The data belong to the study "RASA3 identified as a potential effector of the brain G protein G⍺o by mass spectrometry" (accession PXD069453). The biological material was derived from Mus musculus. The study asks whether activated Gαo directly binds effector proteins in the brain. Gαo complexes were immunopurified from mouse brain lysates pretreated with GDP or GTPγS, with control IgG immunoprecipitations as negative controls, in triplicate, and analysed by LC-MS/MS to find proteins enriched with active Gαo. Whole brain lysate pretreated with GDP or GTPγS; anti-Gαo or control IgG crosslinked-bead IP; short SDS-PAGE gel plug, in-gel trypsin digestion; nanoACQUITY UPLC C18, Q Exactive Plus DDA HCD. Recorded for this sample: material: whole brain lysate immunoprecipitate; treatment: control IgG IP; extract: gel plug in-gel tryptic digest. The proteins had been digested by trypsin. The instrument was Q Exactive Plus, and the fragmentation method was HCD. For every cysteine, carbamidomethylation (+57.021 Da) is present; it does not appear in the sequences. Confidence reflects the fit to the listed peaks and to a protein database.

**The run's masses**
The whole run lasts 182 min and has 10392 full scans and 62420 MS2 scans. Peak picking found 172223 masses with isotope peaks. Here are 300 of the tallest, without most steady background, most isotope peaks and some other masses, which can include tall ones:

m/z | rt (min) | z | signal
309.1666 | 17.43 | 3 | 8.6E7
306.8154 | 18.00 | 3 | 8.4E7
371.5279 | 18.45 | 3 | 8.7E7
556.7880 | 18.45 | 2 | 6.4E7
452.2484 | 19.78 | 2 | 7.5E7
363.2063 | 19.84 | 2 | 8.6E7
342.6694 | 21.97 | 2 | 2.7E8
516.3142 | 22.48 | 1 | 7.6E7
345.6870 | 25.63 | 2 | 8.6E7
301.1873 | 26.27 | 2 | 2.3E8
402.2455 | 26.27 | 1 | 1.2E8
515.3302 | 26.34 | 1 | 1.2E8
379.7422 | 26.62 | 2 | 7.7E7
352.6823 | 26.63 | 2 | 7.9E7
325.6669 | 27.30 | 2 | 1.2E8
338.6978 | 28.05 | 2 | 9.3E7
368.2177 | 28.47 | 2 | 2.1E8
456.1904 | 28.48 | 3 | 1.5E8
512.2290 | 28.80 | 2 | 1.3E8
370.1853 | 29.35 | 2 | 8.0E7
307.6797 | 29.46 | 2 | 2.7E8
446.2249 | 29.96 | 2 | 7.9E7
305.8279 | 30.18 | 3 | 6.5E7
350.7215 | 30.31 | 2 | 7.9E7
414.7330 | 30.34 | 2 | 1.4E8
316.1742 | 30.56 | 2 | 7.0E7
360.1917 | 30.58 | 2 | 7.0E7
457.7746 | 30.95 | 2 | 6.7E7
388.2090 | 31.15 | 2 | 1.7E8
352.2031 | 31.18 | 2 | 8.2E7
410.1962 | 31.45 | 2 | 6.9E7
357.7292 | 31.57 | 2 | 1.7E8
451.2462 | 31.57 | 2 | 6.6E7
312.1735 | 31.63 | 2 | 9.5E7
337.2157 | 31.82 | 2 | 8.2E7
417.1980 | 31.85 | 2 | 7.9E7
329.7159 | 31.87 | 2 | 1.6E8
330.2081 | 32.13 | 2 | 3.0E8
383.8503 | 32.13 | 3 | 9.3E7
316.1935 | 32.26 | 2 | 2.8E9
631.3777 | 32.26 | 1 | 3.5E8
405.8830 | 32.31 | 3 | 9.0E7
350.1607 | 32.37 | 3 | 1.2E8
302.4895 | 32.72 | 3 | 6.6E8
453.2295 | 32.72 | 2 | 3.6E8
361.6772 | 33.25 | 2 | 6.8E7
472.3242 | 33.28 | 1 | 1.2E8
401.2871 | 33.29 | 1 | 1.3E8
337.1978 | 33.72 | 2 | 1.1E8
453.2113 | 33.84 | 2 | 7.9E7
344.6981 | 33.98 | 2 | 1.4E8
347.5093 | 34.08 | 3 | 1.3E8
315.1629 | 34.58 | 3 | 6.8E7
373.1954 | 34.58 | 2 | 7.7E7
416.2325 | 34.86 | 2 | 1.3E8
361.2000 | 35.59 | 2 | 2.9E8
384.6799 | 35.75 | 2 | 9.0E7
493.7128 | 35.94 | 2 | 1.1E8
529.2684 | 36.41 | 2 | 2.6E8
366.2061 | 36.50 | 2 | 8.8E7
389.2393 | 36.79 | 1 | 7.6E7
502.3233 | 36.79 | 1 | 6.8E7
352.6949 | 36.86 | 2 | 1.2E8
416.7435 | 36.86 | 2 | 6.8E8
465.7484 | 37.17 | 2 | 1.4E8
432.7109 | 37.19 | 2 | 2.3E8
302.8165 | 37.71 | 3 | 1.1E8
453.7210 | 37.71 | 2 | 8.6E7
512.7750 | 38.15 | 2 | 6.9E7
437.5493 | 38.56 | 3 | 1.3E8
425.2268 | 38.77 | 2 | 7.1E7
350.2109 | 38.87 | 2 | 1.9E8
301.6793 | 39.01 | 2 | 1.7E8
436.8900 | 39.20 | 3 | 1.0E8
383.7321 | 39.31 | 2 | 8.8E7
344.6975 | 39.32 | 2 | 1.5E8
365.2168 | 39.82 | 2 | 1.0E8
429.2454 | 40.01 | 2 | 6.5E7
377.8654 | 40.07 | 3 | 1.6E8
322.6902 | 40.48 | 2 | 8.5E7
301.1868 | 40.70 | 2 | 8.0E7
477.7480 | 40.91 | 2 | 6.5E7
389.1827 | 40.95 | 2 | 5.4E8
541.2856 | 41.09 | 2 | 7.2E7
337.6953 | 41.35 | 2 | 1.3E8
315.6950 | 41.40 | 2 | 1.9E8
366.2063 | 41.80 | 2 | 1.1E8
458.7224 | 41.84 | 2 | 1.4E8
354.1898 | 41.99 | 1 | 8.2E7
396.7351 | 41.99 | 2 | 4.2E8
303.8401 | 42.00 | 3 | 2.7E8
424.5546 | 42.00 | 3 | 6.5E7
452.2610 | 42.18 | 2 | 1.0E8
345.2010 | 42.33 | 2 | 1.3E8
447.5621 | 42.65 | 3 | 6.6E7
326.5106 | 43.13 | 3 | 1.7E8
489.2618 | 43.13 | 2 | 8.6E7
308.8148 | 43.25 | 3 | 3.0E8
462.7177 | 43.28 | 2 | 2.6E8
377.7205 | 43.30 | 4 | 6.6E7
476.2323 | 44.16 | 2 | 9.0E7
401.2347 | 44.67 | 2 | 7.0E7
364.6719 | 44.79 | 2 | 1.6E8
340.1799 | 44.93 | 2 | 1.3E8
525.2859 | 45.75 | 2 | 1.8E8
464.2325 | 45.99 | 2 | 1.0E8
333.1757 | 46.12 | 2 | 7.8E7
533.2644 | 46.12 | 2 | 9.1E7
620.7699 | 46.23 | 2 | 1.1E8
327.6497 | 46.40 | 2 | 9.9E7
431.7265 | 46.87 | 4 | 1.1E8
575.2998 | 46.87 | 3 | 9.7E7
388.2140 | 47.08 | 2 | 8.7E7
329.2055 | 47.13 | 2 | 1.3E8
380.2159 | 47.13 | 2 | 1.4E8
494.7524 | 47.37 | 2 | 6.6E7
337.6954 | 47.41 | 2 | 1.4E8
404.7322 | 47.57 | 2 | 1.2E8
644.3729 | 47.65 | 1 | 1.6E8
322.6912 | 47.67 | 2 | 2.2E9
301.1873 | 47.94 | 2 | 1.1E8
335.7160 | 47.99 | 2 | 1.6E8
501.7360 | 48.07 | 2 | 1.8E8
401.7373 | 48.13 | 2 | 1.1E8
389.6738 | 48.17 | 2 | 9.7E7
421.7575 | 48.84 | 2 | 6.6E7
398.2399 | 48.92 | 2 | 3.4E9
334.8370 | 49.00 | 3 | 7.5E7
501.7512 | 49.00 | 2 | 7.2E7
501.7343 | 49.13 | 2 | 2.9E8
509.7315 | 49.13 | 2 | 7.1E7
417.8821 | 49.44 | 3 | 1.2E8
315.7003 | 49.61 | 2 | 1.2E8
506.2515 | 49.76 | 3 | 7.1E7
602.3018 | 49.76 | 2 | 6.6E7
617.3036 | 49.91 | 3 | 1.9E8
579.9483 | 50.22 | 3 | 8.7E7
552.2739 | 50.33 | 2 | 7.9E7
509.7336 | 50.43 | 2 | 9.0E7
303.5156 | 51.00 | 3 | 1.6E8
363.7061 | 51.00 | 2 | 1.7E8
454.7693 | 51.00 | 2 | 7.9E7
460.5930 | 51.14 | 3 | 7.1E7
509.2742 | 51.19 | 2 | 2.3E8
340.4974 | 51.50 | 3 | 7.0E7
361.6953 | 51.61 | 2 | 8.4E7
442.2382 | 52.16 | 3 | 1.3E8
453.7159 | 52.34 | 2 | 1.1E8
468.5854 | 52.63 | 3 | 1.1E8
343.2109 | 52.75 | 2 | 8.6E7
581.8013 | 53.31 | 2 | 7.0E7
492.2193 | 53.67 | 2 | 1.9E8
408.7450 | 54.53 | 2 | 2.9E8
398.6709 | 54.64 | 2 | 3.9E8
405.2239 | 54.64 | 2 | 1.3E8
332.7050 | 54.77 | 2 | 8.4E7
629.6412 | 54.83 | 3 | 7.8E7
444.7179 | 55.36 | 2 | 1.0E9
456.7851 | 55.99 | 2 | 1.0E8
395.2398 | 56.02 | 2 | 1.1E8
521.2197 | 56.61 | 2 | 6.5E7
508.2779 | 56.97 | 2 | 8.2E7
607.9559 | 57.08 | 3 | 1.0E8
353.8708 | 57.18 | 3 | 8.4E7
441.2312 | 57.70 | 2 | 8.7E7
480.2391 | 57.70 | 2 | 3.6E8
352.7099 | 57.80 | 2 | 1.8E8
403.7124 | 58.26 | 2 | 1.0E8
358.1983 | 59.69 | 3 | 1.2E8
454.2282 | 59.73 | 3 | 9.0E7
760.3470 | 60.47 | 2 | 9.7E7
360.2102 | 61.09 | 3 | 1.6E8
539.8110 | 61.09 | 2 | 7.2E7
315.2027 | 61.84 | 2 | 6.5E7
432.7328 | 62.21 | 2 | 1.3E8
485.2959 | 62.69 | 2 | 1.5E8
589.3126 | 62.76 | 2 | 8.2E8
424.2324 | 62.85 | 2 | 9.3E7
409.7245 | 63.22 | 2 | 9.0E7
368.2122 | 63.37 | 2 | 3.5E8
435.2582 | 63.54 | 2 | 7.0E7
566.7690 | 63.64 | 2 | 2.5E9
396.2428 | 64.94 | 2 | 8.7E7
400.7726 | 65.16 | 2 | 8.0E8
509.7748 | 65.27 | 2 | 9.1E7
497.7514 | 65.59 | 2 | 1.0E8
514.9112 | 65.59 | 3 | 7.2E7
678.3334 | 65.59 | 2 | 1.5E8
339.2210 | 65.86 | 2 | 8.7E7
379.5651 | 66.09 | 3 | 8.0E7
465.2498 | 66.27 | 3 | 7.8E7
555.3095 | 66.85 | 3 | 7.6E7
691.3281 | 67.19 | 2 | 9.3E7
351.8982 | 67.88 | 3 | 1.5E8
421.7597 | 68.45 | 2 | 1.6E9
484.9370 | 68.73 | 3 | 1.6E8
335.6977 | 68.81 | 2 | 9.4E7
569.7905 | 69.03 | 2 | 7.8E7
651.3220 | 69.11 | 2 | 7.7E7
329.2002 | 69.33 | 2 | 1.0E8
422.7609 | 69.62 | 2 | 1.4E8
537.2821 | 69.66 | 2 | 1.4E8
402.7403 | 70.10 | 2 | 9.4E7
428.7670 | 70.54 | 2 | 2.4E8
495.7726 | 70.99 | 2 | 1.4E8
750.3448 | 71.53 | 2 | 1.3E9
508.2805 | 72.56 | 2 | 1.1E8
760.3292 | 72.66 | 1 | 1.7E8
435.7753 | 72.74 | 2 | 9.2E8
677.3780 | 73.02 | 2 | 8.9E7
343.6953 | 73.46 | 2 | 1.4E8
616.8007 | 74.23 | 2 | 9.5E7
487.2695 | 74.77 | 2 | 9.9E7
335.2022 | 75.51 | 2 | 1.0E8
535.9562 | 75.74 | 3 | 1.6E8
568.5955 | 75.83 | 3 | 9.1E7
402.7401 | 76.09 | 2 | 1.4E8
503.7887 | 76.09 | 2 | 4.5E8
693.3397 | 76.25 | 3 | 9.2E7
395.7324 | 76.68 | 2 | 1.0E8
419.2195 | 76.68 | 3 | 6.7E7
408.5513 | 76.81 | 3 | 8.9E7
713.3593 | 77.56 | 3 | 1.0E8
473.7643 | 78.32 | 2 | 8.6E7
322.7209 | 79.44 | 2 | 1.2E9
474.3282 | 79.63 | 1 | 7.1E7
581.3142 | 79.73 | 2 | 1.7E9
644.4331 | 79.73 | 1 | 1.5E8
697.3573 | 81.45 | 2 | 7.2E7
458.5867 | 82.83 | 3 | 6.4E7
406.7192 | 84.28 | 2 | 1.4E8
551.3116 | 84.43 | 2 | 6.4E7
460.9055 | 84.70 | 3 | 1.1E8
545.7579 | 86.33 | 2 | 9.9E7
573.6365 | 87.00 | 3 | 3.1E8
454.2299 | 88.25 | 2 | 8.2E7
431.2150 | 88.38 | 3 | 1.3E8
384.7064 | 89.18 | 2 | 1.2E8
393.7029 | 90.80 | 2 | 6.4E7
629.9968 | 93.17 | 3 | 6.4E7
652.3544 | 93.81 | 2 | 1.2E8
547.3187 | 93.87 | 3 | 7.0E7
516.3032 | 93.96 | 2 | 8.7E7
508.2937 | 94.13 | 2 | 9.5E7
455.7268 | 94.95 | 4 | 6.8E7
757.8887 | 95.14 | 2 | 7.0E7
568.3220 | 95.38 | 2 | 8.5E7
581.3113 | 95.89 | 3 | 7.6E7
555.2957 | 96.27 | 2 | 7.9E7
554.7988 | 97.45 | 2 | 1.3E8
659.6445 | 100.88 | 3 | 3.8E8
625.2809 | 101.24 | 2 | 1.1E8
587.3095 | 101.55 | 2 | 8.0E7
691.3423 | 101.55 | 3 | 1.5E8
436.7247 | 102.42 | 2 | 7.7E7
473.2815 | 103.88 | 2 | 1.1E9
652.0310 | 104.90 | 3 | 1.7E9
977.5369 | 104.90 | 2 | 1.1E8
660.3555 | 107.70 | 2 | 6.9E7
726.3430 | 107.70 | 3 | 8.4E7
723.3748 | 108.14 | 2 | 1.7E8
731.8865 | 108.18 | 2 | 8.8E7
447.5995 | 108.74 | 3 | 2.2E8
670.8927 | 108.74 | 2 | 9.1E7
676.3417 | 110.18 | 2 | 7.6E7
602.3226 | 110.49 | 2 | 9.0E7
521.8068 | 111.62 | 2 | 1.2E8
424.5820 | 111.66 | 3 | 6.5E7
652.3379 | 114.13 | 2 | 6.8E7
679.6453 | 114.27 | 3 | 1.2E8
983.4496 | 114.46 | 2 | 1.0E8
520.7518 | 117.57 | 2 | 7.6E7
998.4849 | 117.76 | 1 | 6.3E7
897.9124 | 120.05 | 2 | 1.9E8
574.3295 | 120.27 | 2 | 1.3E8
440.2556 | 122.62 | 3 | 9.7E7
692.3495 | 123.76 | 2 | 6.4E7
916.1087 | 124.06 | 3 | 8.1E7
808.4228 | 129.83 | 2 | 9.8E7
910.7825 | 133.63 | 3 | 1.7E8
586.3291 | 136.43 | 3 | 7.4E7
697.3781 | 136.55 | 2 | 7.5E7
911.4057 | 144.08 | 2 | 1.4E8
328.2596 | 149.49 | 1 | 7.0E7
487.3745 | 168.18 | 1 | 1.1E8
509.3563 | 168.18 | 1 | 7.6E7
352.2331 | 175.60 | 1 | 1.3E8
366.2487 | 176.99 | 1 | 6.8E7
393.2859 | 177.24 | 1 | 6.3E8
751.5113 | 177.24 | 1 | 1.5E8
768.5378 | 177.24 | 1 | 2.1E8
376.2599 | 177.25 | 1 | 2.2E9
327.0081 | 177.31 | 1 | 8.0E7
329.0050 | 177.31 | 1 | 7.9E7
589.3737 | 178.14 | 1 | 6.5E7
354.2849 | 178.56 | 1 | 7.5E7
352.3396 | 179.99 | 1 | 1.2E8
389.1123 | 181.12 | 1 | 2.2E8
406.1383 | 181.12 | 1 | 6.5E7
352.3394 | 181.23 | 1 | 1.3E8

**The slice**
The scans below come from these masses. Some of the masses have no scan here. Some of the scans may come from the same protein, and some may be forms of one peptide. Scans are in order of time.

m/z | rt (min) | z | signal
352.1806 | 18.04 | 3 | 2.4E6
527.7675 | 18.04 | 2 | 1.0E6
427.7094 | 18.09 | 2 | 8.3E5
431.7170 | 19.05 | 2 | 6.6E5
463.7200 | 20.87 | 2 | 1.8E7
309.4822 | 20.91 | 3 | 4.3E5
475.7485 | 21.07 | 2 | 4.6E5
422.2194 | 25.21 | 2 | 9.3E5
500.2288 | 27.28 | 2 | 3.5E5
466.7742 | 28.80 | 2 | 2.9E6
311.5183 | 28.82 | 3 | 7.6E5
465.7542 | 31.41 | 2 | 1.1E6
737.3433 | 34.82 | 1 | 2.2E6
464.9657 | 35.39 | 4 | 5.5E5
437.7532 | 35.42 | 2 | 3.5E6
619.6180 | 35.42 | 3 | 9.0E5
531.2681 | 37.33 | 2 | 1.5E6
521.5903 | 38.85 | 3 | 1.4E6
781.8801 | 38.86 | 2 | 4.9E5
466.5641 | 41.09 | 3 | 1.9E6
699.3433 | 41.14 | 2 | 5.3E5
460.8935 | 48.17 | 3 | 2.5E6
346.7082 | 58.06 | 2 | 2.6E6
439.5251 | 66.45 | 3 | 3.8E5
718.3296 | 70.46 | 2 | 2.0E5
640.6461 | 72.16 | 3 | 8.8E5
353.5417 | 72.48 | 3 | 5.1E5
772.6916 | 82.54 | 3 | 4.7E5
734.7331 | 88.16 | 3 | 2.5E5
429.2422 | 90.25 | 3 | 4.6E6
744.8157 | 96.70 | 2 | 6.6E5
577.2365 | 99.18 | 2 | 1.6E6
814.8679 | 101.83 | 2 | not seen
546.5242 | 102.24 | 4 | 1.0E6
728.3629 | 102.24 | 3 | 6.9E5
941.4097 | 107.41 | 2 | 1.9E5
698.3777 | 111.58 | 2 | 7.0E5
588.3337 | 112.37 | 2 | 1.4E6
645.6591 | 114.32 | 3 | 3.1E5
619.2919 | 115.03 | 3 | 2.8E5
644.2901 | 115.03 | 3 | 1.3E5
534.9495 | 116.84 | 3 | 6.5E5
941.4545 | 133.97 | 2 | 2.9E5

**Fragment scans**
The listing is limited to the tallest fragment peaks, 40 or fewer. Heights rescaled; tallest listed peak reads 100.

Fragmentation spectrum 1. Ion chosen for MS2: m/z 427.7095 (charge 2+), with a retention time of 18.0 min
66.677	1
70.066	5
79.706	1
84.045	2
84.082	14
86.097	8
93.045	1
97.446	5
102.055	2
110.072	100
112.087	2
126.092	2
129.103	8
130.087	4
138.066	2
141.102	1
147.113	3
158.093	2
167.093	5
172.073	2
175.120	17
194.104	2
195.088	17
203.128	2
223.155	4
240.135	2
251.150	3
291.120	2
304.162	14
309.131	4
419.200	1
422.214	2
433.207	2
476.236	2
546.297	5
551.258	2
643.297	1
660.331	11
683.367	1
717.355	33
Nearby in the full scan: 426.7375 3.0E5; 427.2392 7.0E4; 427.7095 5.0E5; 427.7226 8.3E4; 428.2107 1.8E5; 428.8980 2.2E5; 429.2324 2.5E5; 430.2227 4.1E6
Likeliest peptide: HGNIEER
Certainty: firm
Source protein: Liprin-alpha-2 (Ppfia2, Q8BSS9)
Explained peaks: Imm-E-H2O 84.045, Imm-L/I 86.097, Imm-E 102.055, Imm-H 110.072, Imm-R-NH3 112.087, y1-NH3 158.093, a2 167.093, internal GN 172.073, y1 175.120, b2 195.088, b3-H2O 291.120, y2 304.162, b3 309.131, prec-NH3++ 419.200, b4 422.214, y3 433.207, y4 546.297, b5 551.258, y5 660.331, y6 717.355

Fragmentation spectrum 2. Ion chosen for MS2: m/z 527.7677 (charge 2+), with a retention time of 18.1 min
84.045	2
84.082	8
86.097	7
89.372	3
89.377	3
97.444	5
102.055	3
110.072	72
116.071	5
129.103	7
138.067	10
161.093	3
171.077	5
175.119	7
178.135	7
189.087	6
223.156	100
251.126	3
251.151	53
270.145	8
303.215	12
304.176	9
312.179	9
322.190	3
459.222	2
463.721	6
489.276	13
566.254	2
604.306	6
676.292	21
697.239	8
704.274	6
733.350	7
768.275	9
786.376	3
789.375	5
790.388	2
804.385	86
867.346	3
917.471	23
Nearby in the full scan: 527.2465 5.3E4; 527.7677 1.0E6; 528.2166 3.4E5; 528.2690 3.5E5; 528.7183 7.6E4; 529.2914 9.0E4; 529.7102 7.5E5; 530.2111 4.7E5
Likeliest peptide: HIAEDADRK
Certainty: firm
Source protein: Tropomyosin alpha-1 chain (Tpm1, P58771)
Explained peaks: Imm-E-H2O 84.045, Imm-K-NH3 84.082, Imm-L/I 86.097, Imm-E 102.055, Imm-H 110.072, y1-H2O 129.103, a2 223.156, b2 251.151, y2 303.215, b3-H2O 304.176, b3 322.190, y4 489.276, b5 566.254, y5 604.306, y6 733.350, y7-H2O 786.376, y7 804.385, y8 917.471

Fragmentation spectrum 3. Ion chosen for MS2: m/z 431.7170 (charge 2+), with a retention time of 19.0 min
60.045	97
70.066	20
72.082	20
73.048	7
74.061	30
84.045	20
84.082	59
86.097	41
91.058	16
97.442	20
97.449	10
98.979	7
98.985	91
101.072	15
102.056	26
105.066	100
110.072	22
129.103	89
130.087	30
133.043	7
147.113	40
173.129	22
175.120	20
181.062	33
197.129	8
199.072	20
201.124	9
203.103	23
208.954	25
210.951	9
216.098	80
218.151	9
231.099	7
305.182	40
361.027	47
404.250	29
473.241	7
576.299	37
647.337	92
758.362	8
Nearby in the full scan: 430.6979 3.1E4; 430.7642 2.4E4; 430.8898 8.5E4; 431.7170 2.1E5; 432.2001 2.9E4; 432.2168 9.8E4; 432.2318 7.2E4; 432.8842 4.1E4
Likeliest peptide: SQAGDVSAK
Certainty: firm
Source protein: Arf-GAP with SH3 domain, ANK repeat and PH domain-containing protein 1 (Asap1, Q9QWY8)
Explained peaks: a1 60.045, Imm-V 72.082, Imm-Q-NH3 84.045, Imm-K-NH3 84.082, Imm-Q 101.072, y1-H2O 129.103, y1-NH3 130.087, y1 147.113, b2-NH3 199.072, y2-NH3 201.124, b2 216.098, y2 218.151, y3 305.182, y4 404.250, y6 576.299, y7 647.337, y8-NH3 758.362

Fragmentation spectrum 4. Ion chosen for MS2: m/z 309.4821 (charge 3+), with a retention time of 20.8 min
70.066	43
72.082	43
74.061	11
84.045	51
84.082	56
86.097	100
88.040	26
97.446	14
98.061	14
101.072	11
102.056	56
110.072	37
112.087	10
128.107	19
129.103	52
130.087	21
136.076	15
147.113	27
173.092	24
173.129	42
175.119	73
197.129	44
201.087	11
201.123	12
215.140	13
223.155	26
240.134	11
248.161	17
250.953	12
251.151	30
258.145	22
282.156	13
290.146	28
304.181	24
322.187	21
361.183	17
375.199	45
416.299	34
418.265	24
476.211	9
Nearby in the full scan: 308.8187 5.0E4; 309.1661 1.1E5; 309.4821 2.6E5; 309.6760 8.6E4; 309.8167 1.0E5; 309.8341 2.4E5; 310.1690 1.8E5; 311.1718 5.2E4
Against scan 2, this peptide measures about 128.10 Da lighter. Shared peaks include that scan's b2 and b3. Shifted by that mass: scan 2's y2 to 175.119 (y1 here), y4 to 361.183 (y3 here), y5 to 476.211 (y4 here).
Likeliest peptide: HIAEDADR
Certainty: firm
Source protein: Tropomyosin alpha-1 chain (Tpm1, P58771)
Explained peaks: Imm-E-H2O 84.045, Imm-L/I 86.097, Imm-D 88.040, Imm-E 102.056, Imm-H 110.072, Imm-R-NH3 112.087, y1 175.119, a2 223.155, b2 251.151, y2 290.146, b3-H2O 304.181, b3 322.187, y3 361.183, y4 476.211

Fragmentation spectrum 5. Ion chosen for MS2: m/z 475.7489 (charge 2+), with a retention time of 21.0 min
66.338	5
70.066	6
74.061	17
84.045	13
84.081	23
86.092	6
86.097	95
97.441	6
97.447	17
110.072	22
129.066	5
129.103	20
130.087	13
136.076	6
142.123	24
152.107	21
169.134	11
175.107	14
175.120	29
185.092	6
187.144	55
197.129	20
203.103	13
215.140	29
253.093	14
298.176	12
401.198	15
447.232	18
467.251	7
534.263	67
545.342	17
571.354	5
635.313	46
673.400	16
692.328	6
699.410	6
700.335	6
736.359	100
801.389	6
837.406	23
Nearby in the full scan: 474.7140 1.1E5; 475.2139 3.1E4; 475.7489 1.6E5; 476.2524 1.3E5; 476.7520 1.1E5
Likeliest peptide: LTTTSGQSR
Certainty: firm
Source protein: Liprin-alpha-2 (Ppfia2, Q8BSS9)
Explained peaks: Imm-T 74.061, Imm-Q-NH3 84.045, Imm-L/I 86.097, internal TT-CO 175.107, y1 175.120, internal TT-H2O 185.092, a2 187.144, b2-H2O 197.129, internal TT 203.103, b2 215.140, b3-H2O 298.176, y4 447.232, y5 534.263, y6 635.313, y7 736.359, y8 837.406

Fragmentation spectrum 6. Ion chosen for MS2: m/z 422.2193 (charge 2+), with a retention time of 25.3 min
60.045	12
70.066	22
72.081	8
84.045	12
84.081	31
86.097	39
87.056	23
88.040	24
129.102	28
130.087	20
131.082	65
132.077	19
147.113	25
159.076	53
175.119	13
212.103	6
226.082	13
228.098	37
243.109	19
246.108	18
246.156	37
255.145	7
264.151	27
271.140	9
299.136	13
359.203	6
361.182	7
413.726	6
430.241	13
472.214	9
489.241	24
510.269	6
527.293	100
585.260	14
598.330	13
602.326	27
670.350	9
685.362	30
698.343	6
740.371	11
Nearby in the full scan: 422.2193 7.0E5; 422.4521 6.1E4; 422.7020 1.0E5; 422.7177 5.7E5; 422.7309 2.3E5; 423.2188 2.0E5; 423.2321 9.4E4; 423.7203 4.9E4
Likeliest peptide: SASAPASPR
Certainty: firm
Source protein: Catenin delta-2 (Ctnnd2, O35927)
Explained peaks: a1 60.045, Imm-P 70.066, a2 131.082, b2 159.076, y1 175.119, b3-H2O 228.098, b3 246.108, y2-NH3 255.145, y5++ 264.151, b4-H2O 299.136, y3 359.203, y4 430.241, y5-NH3 510.269, y5 527.293, y6 598.330, y7 685.362

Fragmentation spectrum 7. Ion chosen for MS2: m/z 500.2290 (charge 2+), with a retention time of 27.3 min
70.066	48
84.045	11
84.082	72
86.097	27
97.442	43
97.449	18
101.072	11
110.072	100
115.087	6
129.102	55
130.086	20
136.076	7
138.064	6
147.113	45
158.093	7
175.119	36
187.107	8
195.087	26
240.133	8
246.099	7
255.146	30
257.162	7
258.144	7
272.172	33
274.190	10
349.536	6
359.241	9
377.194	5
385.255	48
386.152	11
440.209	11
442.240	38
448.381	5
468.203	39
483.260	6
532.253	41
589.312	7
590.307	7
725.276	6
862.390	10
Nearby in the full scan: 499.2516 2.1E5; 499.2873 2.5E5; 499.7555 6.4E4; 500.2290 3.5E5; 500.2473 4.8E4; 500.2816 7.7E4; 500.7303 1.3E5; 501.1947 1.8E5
Likeliest peptide: HGCIPCQK
Certainty: firm
Source protein: Ubiquitin carboxyl-terminal hydrolase CYLD (Cyld, Q80TQ2)
Explained peaks: Imm-P 70.066, Imm-Q-NH3 84.045, Imm-K-NH3 84.082, Imm-L/I 86.097, Imm-Q 101.072, Imm-H 110.072, y1-H2O 129.102, y1-NH3 130.086, y1 147.113, b2 195.087, y2-H2O 257.162, y2-NH3 258.144, internal PCQ 386.152, a4 440.209, b4 468.203, y4 532.253, y7 862.390

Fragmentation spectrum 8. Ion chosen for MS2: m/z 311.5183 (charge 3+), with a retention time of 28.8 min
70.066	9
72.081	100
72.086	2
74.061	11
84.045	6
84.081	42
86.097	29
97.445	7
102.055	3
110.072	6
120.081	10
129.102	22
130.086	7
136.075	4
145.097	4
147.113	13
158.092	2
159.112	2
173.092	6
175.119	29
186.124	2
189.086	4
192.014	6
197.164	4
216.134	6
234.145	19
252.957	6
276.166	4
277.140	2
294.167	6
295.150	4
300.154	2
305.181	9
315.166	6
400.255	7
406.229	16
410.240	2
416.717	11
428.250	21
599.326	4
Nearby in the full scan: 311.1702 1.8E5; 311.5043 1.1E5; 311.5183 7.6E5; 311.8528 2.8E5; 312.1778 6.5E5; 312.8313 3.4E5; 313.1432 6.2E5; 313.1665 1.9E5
Likeliest peptide: KGELVTASK
Certainty: firm
Source protein: a variant or close relative of Alpha-adducin (Add1, Q9QYC0)
Explained peaks: Imm-V 72.081, y1++ 74.061, Imm-E-H2O 84.045, Imm-K-NH3 84.081, Imm-L/I 86.097, Imm-E 102.055, y1-H2O 129.102, y1-NH3 130.086, internal TA-CO 145.097, y1 147.113, internal TA 173.092, b2 186.124, y2-H2O 216.134, y2 234.145, internal GEL 300.154, y3 305.181, b3 315.166, a4 400.255, y4 406.229, b4-H2O 410.240, b4 428.250

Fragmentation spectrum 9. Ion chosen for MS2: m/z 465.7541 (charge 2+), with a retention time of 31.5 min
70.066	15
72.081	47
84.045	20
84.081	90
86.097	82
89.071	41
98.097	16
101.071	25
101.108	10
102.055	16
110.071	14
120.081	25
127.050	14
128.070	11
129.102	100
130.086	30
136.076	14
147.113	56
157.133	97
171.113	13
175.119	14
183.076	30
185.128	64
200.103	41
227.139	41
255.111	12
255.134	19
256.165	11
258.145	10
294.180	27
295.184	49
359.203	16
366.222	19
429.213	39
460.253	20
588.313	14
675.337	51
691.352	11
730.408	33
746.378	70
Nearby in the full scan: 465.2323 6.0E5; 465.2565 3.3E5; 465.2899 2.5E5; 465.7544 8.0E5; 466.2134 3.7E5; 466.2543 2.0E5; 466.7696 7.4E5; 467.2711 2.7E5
Likeliest peptide: ALASQTPSR
Certainty: firm
Source protein: SH3 and multiple ankyrin repeat domains protein 3 (Shank3, Q4ACU6)
Explained peaks: Imm-P 70.066, Imm-Q-NH3 84.045, Imm-L/I 86.097, Imm-Q 101.071, a2 157.133, y1 175.119, b2 185.128, b3 256.165, y3 359.203, y4 460.253, y5 588.313, y6 675.337, y7 746.378

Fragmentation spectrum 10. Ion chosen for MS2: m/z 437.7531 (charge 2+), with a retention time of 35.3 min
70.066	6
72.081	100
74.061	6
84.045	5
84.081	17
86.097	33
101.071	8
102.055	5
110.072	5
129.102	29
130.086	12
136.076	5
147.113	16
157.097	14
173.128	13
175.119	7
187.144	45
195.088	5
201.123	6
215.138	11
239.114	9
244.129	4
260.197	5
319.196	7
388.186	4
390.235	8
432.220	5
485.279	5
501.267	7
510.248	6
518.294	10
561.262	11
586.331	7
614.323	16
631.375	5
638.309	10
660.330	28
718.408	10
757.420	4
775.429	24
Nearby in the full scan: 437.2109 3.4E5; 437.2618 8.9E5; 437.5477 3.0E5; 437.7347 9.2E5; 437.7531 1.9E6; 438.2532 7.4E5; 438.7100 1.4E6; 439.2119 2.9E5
Likeliest peptide: VGSLQATAK
Certainty: firm
Source protein: Leucine-rich repeat-containing protein 7 (Lrrc7, Q80TE7)
Explained peaks: Imm-V 72.081, Imm-T 74.061, Imm-Q-NH3 84.045, Imm-K-NH3 84.081, Imm-L/I 86.097, Imm-Q 101.071, a2 129.102, y1-NH3 130.086, y1 147.113, b2 157.097, y2-NH3 201.123, b3 244.129, y3 319.196, y4 390.235, y5-NH3 501.267, y5 518.294, y6 631.375, y7 718.408, y8-H2O 757.420, y8 775.429

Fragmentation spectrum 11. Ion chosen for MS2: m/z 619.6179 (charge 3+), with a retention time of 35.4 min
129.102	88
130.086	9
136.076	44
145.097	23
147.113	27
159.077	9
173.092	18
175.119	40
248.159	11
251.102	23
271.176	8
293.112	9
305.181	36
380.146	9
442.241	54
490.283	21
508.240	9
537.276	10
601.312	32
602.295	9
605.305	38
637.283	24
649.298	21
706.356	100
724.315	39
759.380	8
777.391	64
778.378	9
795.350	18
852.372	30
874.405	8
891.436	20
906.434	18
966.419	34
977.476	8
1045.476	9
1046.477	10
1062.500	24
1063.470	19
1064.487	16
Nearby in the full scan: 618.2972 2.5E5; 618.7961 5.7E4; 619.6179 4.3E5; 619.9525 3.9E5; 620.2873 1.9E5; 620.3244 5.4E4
Likeliest peptide: KTDYESAGNNATYHGTK
Certainty: firm
Source protein: Catenin delta-2 (Ctnnd2, O35927)
Explained peaks: y1-H2O 129.102, y1-NH3 130.086, Imm-Y 136.076, y1 147.113, internal SA 159.077, b3++ 173.092, y2 248.159, internal YE 293.112, y3 305.181, internal TDY 380.146, y4 442.241, b4 508.240, y5 605.305, b5 637.283, y6 706.356, b6 724.315, y7-H2O 759.380, y7 777.391, b7 795.350, b8 852.372, y8-NH3 874.405, y8 891.436, b9 966.419, y10-NH3 1045.476, y10-NH3 M+1 1046.477, y10 1062.500

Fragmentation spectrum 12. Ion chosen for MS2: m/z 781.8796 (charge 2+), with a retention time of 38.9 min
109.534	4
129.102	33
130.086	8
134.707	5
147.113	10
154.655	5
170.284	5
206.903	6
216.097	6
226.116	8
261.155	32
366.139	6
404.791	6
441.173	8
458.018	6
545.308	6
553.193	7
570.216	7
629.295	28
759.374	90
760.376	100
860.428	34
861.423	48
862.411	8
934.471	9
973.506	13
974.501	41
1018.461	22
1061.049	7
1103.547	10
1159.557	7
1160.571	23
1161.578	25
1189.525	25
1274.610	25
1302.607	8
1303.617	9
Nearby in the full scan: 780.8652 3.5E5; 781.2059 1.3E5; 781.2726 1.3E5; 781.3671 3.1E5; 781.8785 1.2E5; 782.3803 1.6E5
Likeliest peptide: SREQQPYEGNINK
Certainty: good
Source protein: Leucine-rich repeat-containing protein 7 (Lrrc7, Q80TE7)
Explained peaks: y1-H2O 129.102, y1-NH3 130.086, y1 147.113, y2 261.155, y5 545.308, b5 629.295, y8 934.471, b8 1018.461, b10 1189.525, a11 1274.610, b11 1302.607, b11 M+1 1303.617

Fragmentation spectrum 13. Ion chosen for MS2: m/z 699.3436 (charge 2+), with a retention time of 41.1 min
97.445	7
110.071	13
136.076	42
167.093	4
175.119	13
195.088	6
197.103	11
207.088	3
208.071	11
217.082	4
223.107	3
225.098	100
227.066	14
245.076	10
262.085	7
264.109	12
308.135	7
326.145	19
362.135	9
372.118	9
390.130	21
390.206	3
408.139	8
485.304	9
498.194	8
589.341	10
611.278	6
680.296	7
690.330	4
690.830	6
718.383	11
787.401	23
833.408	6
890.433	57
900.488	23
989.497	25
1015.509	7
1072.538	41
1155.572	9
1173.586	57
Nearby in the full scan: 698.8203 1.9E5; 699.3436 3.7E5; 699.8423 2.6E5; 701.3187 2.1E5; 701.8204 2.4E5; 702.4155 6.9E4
Likeliest peptide: SHTGDLSPNVQSR
Certainty: firm
Source protein: Arf-GAP with SH3 domain, ANK repeat and PH domain-containing protein 1 (Asap1, Q9QWY8)
Explained peaks: Imm-H 110.071, y1 175.119, a2 197.103, b2-H2O 207.088, b2 225.098, b3-H2O 308.135, b3 326.145, y3 390.206, b5 498.194, b6 611.278, b7-H2O 680.296, prec-H2O++ 690.330, prec-NH3++ 690.830, y7 787.401, y8 900.488, y9 1015.509, y10 1072.538, y11-H2O 1155.572, y11 1173.586

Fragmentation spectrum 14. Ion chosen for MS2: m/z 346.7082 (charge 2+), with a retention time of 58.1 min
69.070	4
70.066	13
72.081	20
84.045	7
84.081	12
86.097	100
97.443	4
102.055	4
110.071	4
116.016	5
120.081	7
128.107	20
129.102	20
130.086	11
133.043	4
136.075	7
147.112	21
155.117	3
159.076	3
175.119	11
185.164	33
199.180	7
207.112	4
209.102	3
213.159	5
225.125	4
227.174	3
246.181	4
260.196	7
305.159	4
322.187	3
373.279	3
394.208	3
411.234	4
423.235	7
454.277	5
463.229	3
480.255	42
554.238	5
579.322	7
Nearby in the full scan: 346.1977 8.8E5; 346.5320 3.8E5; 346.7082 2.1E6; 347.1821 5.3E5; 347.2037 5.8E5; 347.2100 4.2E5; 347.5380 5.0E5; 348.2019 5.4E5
Likeliest peptide: none found

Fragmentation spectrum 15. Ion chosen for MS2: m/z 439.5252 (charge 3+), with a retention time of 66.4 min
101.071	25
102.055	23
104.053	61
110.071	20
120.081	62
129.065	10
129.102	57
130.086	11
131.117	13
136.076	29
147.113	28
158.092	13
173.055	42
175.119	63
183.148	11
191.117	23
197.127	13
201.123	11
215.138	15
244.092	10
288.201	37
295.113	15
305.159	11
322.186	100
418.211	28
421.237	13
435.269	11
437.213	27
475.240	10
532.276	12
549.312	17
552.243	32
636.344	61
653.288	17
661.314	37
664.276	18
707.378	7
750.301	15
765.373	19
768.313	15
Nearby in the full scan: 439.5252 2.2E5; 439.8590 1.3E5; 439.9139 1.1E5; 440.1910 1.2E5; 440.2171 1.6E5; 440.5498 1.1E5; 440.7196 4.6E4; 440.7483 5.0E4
Likeliest peptide: KTGMMDTDDFR
Certainty: firm
Source protein: F-actin cross-linking protein (Actn1, A1BN54)
Explained peaks: Imm-M 104.053, Imm-F 120.081, y1-NH3 158.092, y1 175.119, y2-NH3 305.159, y2 322.186, b4 418.211, y3 437.213, y4 552.243, y5 653.288, b6 664.276, y6-H2O 750.301, y6 768.313

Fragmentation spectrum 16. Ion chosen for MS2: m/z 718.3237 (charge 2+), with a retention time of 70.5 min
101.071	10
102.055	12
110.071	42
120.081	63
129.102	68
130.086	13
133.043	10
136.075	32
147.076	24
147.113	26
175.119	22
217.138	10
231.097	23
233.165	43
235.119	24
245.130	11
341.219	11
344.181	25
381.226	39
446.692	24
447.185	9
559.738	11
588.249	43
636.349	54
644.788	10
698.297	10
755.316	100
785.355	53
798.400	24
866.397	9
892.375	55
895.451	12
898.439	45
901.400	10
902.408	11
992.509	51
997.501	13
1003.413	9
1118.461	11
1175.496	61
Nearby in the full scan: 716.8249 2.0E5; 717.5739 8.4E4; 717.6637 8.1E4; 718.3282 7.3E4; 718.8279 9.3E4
Likeliest peptide: FLGPEHGMSSMSR
Certainty: firm
Source protein: Leucine-rich repeat-containing protein 7 (Lrrc7, Q80TE7)
Explained peaks: Imm-E 102.055, Imm-H 110.071, Imm-F 120.081, y1 175.119, a2 233.165, y8++ 446.692, y10++ 559.738, y11++ 588.249, y12++ 644.788, y6 698.297, y7 755.316, y8 892.375, y9-H2O 1003.413, y10 1118.461, y11 1175.496

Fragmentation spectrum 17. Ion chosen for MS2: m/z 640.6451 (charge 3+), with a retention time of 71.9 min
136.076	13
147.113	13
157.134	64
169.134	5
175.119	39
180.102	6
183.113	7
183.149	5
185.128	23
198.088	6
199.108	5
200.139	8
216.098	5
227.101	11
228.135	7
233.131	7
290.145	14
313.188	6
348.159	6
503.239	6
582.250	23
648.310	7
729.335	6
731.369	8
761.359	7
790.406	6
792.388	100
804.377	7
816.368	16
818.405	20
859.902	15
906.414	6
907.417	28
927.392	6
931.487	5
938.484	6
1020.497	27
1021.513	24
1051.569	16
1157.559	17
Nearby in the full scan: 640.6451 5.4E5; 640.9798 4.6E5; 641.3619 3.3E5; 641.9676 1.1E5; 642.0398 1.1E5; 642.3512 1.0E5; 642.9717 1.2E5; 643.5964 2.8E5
Likeliest peptide: ALQSPEHHIDPIYEDR
Certainty: firm
Source protein: Catenin delta-2 (Ctnnd2, O35927)
Explained peaks: Imm-Y 136.076, a2 157.134, y1 175.119, b2 185.128, internal QS-H2O 198.088, internal PE-CO 199.108, internal QS 216.098, internal PE 227.101, y2 290.145, b3 313.188, internal HHID 503.239, y4 582.250, internal PEHHID 729.335, y6 792.388, y13++ 804.377, y7 907.417, y8 1020.497, y9 1157.559

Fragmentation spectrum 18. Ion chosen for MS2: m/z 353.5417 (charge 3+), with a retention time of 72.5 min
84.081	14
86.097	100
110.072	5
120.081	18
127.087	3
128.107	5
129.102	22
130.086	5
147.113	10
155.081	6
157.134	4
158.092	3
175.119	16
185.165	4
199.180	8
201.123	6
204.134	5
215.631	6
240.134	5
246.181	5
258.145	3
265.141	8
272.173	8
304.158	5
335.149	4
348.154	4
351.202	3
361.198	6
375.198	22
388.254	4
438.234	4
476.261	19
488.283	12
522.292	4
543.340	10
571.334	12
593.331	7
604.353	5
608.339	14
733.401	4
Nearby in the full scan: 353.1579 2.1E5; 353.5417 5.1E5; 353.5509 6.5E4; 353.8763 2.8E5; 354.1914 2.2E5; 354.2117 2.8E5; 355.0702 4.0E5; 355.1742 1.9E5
Likeliest peptide: FRGPLLAER
Certainty: firm
Source protein: Ubiquitin carboxyl-terminal hydrolase CYLD (Cyld, Q80TQ2)
Explained peaks: Imm-L/I 86.097, Imm-F 120.081, internal GP-CO 127.087, internal GP 155.081, y1-NH3 158.092, y1 175.119, y2 304.158, b3 361.198, y3 375.198, y4 488.283, a5 543.340, b5 571.334

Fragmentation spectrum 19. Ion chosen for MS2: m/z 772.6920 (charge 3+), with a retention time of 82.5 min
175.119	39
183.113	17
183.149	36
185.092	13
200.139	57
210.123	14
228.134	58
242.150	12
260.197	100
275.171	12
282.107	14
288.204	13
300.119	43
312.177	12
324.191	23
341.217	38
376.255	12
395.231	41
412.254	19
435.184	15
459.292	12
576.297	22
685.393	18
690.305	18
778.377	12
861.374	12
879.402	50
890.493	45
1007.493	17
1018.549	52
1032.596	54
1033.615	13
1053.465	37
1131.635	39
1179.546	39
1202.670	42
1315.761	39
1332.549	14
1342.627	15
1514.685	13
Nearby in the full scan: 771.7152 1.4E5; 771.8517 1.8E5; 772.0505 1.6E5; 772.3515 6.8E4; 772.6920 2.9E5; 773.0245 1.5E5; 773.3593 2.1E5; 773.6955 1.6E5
Likeliest peptide: IPSDYNLGNYGDKTSDNSDIK
Certainty: good
Source protein: Leucine-rich repeat-containing protein 7 (Lrrc7, Q80TE7)
Explained peaks: a2 183.149, y2 260.197, internal PSD-H2O 282.107, internal PSD 300.119, y5 576.297, b6 690.305, y8 879.402, y9 1007.493, y19++ 1053.465, y11 1179.546
Probable co-eluting peptide: QVLALQSQLADTKK (2+), giving b2 228.134, b3 341.217, y3 376.255, b4 412.254, y8 890.493, y9 1018.549, y10 1131.635, y11 1202.670, y12 1315.761

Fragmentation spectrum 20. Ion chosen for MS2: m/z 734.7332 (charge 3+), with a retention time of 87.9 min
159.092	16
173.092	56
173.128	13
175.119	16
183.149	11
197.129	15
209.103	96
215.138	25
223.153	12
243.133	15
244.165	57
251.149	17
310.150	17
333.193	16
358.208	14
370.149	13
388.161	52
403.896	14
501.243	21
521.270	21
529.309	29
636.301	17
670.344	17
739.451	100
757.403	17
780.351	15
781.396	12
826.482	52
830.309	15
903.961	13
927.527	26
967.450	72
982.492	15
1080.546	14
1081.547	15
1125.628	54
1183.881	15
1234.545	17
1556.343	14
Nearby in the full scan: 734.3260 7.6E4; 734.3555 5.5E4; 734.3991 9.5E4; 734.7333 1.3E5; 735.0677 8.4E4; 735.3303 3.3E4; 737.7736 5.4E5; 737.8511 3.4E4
Likeliest peptide: TAFPSKLETTPTTSPLPERK with an M+1 precursor
Certainty: good
Source protein: Leucine-rich repeat-containing protein 7 (Lrrc7, Q80TE7)
Explained peaks: b2 173.092, y4 529.309, y6 739.451, y7 826.482, y8 927.527, y10 1125.628

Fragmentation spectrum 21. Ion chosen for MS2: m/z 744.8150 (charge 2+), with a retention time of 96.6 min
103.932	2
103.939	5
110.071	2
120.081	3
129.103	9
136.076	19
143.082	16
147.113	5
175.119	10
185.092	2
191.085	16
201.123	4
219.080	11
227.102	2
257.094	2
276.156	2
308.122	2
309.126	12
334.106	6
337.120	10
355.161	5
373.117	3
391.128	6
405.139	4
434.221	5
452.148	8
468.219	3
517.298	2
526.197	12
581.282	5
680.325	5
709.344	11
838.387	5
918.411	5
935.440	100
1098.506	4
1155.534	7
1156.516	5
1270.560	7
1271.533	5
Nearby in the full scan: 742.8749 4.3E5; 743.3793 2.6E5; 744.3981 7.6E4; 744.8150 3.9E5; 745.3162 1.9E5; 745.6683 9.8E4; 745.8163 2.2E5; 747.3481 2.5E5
Likeliest peptide: SMDGYPEQFCVR
Certainty: firm
Source protein: Leucine-rich repeat-containing protein 7 (Lrrc7, Q80TE7)
Explained peaks: Imm-F 120.081, Imm-Y 136.076, y1 175.119, a2 191.085, b2 219.080, internal PE 227.102, b3 334.106, internal PEQ 355.161, b4-H2O 373.117, b4 391.128, y3 434.221, y7++ 468.219, y4 581.282, y5 709.344, y6 838.387, y7-NH3 918.411, y7 935.440, y8 1098.506, y9 1155.534, y10 1270.560

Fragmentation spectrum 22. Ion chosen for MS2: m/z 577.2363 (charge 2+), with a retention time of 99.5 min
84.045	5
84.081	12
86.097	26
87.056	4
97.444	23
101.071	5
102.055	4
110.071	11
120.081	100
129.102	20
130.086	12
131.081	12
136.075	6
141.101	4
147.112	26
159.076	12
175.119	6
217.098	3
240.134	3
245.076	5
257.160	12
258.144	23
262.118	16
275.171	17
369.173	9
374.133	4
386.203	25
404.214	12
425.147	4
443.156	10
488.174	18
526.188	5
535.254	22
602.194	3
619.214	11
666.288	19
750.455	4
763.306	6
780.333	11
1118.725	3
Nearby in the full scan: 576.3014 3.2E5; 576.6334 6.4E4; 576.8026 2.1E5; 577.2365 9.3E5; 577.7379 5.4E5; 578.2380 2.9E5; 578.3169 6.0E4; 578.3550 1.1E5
Likeliest peptide: [-17.0265]-QDFNMMEQK
Certainty: firm
Source protein: Alpha-adducin (Add1, Q9QYC0)
Explained peaks: a1 84.045, Imm-K-NH3 84.081, Imm-N 87.056, Imm-Q 101.071, Imm-E 102.055, Imm-F 120.081, y1-H2O 129.102, y1-NH3 130.086, y1 147.112, y2-H2O 257.160, y2-NH3 258.144, internal FN 262.118, y2 275.171, b3 374.133, y3-H2O 386.203, y3 404.214, b4 488.174, y4 535.254, b5-NH3 602.194, b5 619.214, y5 666.288, y6-NH3 763.306, y6 780.333

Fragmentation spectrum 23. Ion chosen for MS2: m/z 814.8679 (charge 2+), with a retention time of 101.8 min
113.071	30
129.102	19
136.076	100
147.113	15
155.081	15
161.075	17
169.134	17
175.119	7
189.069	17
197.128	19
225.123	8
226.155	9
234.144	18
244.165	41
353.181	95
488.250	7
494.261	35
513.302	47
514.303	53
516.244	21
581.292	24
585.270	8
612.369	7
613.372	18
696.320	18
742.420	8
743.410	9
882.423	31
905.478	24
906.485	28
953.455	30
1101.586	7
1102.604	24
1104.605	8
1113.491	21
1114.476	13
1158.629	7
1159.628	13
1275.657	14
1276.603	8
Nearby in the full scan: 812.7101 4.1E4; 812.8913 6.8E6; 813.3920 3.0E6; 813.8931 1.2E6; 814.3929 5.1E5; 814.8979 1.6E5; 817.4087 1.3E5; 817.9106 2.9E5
Likeliest peptide: [-17.0265]-QLQYCASVDSPYSK
Certainty: firm
Source protein: Catenin delta-2 (Ctnnd2, O35927)
Explained peaks: y1-H2O 129.102, Imm-Y 136.076, y1 147.113, a2 197.128, b2 225.123, y2 234.144, b3 353.181, a4 488.250, y4 494.261, b4 516.244, y5 581.292, y6 696.320, y8 882.423, y9 953.455, y10 1113.491

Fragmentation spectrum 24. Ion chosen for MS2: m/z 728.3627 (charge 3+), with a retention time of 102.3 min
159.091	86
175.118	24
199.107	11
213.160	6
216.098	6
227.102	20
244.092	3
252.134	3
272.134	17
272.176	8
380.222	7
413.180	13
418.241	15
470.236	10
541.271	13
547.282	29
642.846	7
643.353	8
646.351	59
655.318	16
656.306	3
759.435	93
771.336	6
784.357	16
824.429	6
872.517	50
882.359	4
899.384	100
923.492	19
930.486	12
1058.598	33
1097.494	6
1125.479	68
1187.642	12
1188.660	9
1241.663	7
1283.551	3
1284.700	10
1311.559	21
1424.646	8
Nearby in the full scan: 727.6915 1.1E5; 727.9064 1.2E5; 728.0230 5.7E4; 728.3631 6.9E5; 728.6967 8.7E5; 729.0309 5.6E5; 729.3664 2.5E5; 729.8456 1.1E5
Likeliest peptide: RDPTANEDPEWILVEKDR
Certainty: firm
Source protein: Reticulocalbin-2 (Rcn2, Q8BP92)
Explained peaks: Imm-W 159.091, y1 175.118, internal PT 199.107, internal LV 213.160, internal NE-CO 216.098, internal PE 227.102, internal NE 244.092, b2 272.134, y6++ 380.222, internal PEW 413.180, y3 418.241, b4 470.236, b5 541.271, y4 547.282, y10++ 642.846, y10++ M+1 643.353, y5 646.351, b6 655.318, y6 759.435, b7 784.357, y7 872.517, b8-NH3 882.359, b8 899.384, y8 1058.598, b10 1125.479, y9 1187.642, y10 1284.700, b11 1311.559, b12 1424.646

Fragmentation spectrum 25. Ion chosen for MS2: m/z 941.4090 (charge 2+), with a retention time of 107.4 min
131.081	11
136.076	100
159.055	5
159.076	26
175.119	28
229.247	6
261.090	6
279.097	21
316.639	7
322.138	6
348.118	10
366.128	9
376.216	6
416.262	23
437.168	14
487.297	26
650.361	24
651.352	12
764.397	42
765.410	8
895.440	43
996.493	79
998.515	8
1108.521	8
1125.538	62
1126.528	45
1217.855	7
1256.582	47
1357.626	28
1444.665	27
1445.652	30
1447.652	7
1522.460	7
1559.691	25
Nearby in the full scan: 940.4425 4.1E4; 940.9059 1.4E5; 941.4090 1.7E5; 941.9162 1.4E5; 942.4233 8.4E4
Likeliest peptide: none found

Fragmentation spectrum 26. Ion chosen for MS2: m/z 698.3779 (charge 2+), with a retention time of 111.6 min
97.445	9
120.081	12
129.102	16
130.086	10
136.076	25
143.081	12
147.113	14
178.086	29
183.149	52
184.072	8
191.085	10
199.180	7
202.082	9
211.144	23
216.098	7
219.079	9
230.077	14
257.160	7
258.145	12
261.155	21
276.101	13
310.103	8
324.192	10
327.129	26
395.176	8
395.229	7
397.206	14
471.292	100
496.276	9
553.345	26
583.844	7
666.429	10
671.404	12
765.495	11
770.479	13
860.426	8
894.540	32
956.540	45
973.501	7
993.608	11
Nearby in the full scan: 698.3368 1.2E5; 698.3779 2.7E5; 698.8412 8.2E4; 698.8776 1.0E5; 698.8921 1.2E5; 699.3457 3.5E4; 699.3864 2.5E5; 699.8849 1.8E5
Likeliest peptide: NDPIGEVSIPLNK
Certainty: firm
Source protein: Synaptotagmin-7 (Syt7, Q9R0N7)
Explained peaks: y1-H2O 129.102, y1-NH3 130.086, y1 147.113, internal PI-CO 183.149, a2 202.082, internal PI 211.144, b2 230.077, y2 261.155, b3-NH3 310.103, b3 327.129, internal PIGE 397.206, y4 471.292, internal PIGEV 496.276, y11++ 583.844, y6 671.404, y7 770.479, y9 956.540

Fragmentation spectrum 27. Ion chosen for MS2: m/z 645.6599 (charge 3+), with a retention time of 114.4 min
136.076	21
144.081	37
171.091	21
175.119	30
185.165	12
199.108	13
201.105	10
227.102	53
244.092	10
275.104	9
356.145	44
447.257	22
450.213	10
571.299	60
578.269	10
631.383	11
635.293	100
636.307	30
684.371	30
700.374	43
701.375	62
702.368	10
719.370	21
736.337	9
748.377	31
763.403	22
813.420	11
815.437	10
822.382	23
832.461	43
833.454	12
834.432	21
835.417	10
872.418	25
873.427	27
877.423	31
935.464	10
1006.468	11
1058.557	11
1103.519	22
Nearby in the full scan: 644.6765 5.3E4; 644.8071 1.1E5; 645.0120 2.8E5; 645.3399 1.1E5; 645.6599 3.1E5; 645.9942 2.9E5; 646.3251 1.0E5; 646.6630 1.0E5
Likeliest peptide: SNKLEFLPEEIGQM[+15.9949]QR
Certainty: firm
Source protein: Leucine-rich repeat-containing protein 7 (Lrrc7, Q80TE7)
Explained peaks: y1 175.119, internal PE-CO 199.108, internal PE 227.102, internal PEE 356.145, y3 450.213, y5-CH4SO 571.299, y4 578.269, y5 635.293, b6 719.370, y6 748.377, y7-CH4SO 813.420, b7-NH3 815.437, b7 832.461, b15-NH3++ 872.418, y7 877.423, y8 1006.468, b9 1058.557, y9 1103.519

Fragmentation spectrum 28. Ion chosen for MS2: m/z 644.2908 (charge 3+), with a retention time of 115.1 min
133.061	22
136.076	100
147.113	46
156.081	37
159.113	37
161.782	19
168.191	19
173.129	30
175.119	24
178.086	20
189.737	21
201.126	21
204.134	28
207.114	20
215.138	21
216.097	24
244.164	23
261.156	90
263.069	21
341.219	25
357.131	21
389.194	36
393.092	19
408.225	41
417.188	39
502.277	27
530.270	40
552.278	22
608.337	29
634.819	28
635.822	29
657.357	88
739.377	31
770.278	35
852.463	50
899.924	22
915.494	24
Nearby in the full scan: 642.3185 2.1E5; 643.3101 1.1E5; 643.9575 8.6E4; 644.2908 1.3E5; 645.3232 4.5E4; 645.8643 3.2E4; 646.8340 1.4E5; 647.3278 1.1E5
Likeliest peptide: no peptide assigned

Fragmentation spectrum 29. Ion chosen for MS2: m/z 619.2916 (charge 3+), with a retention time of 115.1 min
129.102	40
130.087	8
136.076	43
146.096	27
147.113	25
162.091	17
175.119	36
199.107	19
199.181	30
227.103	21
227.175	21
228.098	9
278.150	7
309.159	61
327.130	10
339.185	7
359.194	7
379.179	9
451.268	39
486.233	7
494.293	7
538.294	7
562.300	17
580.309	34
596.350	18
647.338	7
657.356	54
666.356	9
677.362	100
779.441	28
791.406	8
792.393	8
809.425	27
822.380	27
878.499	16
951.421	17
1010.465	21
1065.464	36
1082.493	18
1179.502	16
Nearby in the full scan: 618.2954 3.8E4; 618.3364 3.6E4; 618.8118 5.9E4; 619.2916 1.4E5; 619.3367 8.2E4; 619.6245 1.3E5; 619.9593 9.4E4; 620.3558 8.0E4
Likeliest peptide: [+26.0157]-YFDRVDENNPEYLR
Certainty: fair
Source protein: Alpha-adducin (Add1, Q9QYC0), if the peptide is right
Explained peaks: Imm-Y 136.076, a1 162.091, y1 175.119, internal PE-CO 199.107, internal PE 227.103, a2 309.159, y5++ 339.185, y3 451.268, internal DRVD 486.233, y4-H2O 562.300, y4 580.309, y5 677.362, y6 791.406, b6 822.380, b7 951.421, b8 1065.464, b9 1179.502

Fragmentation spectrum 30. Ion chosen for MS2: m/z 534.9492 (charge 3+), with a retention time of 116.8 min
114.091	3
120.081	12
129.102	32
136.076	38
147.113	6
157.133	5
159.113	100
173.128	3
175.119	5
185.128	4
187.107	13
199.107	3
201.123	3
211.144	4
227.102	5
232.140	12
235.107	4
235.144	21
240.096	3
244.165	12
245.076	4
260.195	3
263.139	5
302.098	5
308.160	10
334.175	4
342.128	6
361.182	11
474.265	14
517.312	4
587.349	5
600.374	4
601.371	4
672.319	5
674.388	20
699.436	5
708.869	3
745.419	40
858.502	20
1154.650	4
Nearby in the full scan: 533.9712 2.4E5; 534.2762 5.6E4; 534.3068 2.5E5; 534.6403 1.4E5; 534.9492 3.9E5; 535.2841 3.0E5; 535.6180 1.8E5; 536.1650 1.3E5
Likeliest peptide: SVGEDEKLASLLEGR
Certainty: firm
Source protein: SH3 and multiple ankyrin repeat domains protein 3 (Shank3, Q4ACU6)
Explained peaks: internal LA-CO 157.133, a2 159.113, internal SL-CO 173.128, y1 175.119, internal LA 185.128, b2 187.107, internal SL 201.123, y2 232.140, internal ED 245.076, internal GED 302.098, y3 361.182, y4 474.265, y5 587.349, y6 674.388, y13++ 708.869, y7 745.419, y8 858.502

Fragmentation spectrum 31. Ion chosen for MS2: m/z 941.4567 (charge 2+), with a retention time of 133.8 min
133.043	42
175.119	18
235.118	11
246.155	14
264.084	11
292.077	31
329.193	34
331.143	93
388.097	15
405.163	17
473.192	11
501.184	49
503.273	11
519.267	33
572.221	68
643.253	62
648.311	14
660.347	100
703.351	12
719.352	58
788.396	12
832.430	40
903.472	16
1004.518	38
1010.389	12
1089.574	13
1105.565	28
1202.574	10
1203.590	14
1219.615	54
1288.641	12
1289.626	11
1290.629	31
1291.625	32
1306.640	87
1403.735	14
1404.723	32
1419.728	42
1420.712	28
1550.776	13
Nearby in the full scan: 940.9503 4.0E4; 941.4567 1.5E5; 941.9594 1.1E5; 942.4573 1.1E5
Likeliest peptide: AVCM[+15.9949]LSNTTAIAEAWAR with an M+1 precursor
Certainty: good
Source protein: Tubulin alpha-1A chain (Tuba1a, P68369) (or a close relative)
Explained peaks: Imm-C(cam) 133.043, y1 175.119, y2 246.155, b3 331.143, y4 503.273, y6 703.351, y10 1089.574, y11 1203.590, y12 1290.629, y12 M+1 1291.625, y13 1403.735, y14 1550.776

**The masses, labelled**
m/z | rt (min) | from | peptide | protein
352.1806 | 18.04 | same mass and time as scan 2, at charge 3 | HIAEDADRK | Tpm1
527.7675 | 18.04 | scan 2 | HIAEDADRK | Tpm1
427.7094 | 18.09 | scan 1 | HGNIEER | Ppfia2
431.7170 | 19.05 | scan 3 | SQAGDVSAK | Asap1
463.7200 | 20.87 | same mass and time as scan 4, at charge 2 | HIAEDADR | Tpm1
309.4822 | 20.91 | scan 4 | HIAEDADR | Tpm1
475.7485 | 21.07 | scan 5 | LTTTSGQSR | Ppfia2
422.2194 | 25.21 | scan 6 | SASAPASPR | Ctnnd2
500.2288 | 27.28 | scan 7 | HGCIPCQK | Cyld
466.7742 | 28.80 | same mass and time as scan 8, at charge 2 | KGELVTASK | a variant or close relative of Add1
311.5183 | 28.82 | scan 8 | KGELVTASK | a variant or close relative of Add1
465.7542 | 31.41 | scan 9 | ALASQTPSR | Shank3
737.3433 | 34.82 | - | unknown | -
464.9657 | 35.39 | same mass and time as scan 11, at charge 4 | KTDYESAGNNATYHGTK | Ctnnd2
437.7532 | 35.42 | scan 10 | VGSLQATAK | Lrrc7
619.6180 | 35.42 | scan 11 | KTDYESAGNNATYHGTK | Ctnnd2
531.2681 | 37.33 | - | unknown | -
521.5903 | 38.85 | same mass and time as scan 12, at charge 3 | SREQQPYEGNINK | Lrrc7
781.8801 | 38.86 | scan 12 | SREQQPYEGNINK | Lrrc7
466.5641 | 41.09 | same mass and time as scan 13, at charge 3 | SHTGDLSPNVQSR | Asap1
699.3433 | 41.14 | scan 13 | SHTGDLSPNVQSR | Asap1
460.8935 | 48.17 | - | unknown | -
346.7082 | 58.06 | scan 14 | unknown | -
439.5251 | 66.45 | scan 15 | KTGMMDTDDFR | Actn1
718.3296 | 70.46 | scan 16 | FLGPEHGMSSMSR | Lrrc7
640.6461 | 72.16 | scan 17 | ALQSPEHHIDPIYEDR | Ctnnd2
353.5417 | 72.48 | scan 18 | FRGPLLAER | Cyld
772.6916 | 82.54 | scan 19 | IPSDYNLGNYGDKTSDNSDIK | Lrrc7
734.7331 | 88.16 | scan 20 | TAFPSKLETTPTTSPLPERK with an M+1 precursor | Lrrc7
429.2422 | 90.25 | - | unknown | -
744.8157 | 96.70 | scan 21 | SMDGYPEQFCVR | Lrrc7
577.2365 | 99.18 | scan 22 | [-17.0265]-QDFNMMEQK | Add1
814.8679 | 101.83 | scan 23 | [-17.0265]-QLQYCASVDSPYSK | Ctnnd2
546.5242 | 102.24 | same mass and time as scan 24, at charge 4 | RDPTANEDPEWILVEKDR | Rcn2
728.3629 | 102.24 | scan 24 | RDPTANEDPEWILVEKDR | Rcn2
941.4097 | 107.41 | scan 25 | unknown | -
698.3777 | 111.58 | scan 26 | NDPIGEVSIPLNK | Syt7
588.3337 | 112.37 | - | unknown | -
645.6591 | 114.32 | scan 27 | SNKLEFLPEEIGQM[+15.9949]QR | Lrrc7
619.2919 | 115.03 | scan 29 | [+26.0157]-YFDRVDENNPEYLR (uncertain) | Add1, if the peptide is right
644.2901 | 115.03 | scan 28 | unknown | -
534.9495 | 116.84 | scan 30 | SVGEDEKLASLLEGR | Shank3
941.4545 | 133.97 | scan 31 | AVCM[+15.9949]LSNTTAIAEAWAR with an M+1 precursor | Tuba1a (or a close relative)

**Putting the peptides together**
- Scans 1 and 5: 2 peptides of Liprin-alpha-2 (Ppfia2, Q8BSS9). These scans cover residues 427-433 and 1225-1233 of its 1257 residues.
- Scans 2 and 4: 2 peptides of Tropomyosin alpha-1 chain (Tpm1, P58771). These scans cover residues 153-161 of its 284 residues.
- Scans 3 and 13: 2 peptides of Arf-GAP with SH3 domain, ANK repeat and PH domain-containing protein 1 (Asap1, Q9QWY8). These scans cover residues 1020-1028 and 1039-1051 of its 1147 residues.
- Scans 6, 11, 17 and 23: 4 peptides of Catenin delta-2 (Ctnnd2, O35927). These scans cover residues 409-424, 502-515, 1092-1100 and 1109-1125 of its 1247 residues.
- Scans 7 and 18: 2 peptides of Ubiquitin carboxyl-terminal hydrolase CYLD (Cyld, Q80TQ2). These scans cover residues 148-156 and 847-854 of its 952 residues.
- Scans 8 and 22: 2 peptides of Alpha-adducin (Add1, Q9QYC0) or of its close relatives. Scan 29 may belong here too.
- Scans 9 and 30: 2 peptides of SH3 and multiple ankyrin repeat domains protein 3 (Shank3, Q4ACU6). These scans cover residues 781-795 and 1119-1127 of its 1730 residues.
- Scans 10, 12, 16, 19, 20, 21 and 27: 7 peptides of Leucine-rich repeat-containing protein 7 (Lrrc7, Q80TE7). These scans cover residues 354-369, 706-714, 856-875, 984-996, 1231-1251, 1343-1355 and 1392-1403 of its 1490 residues.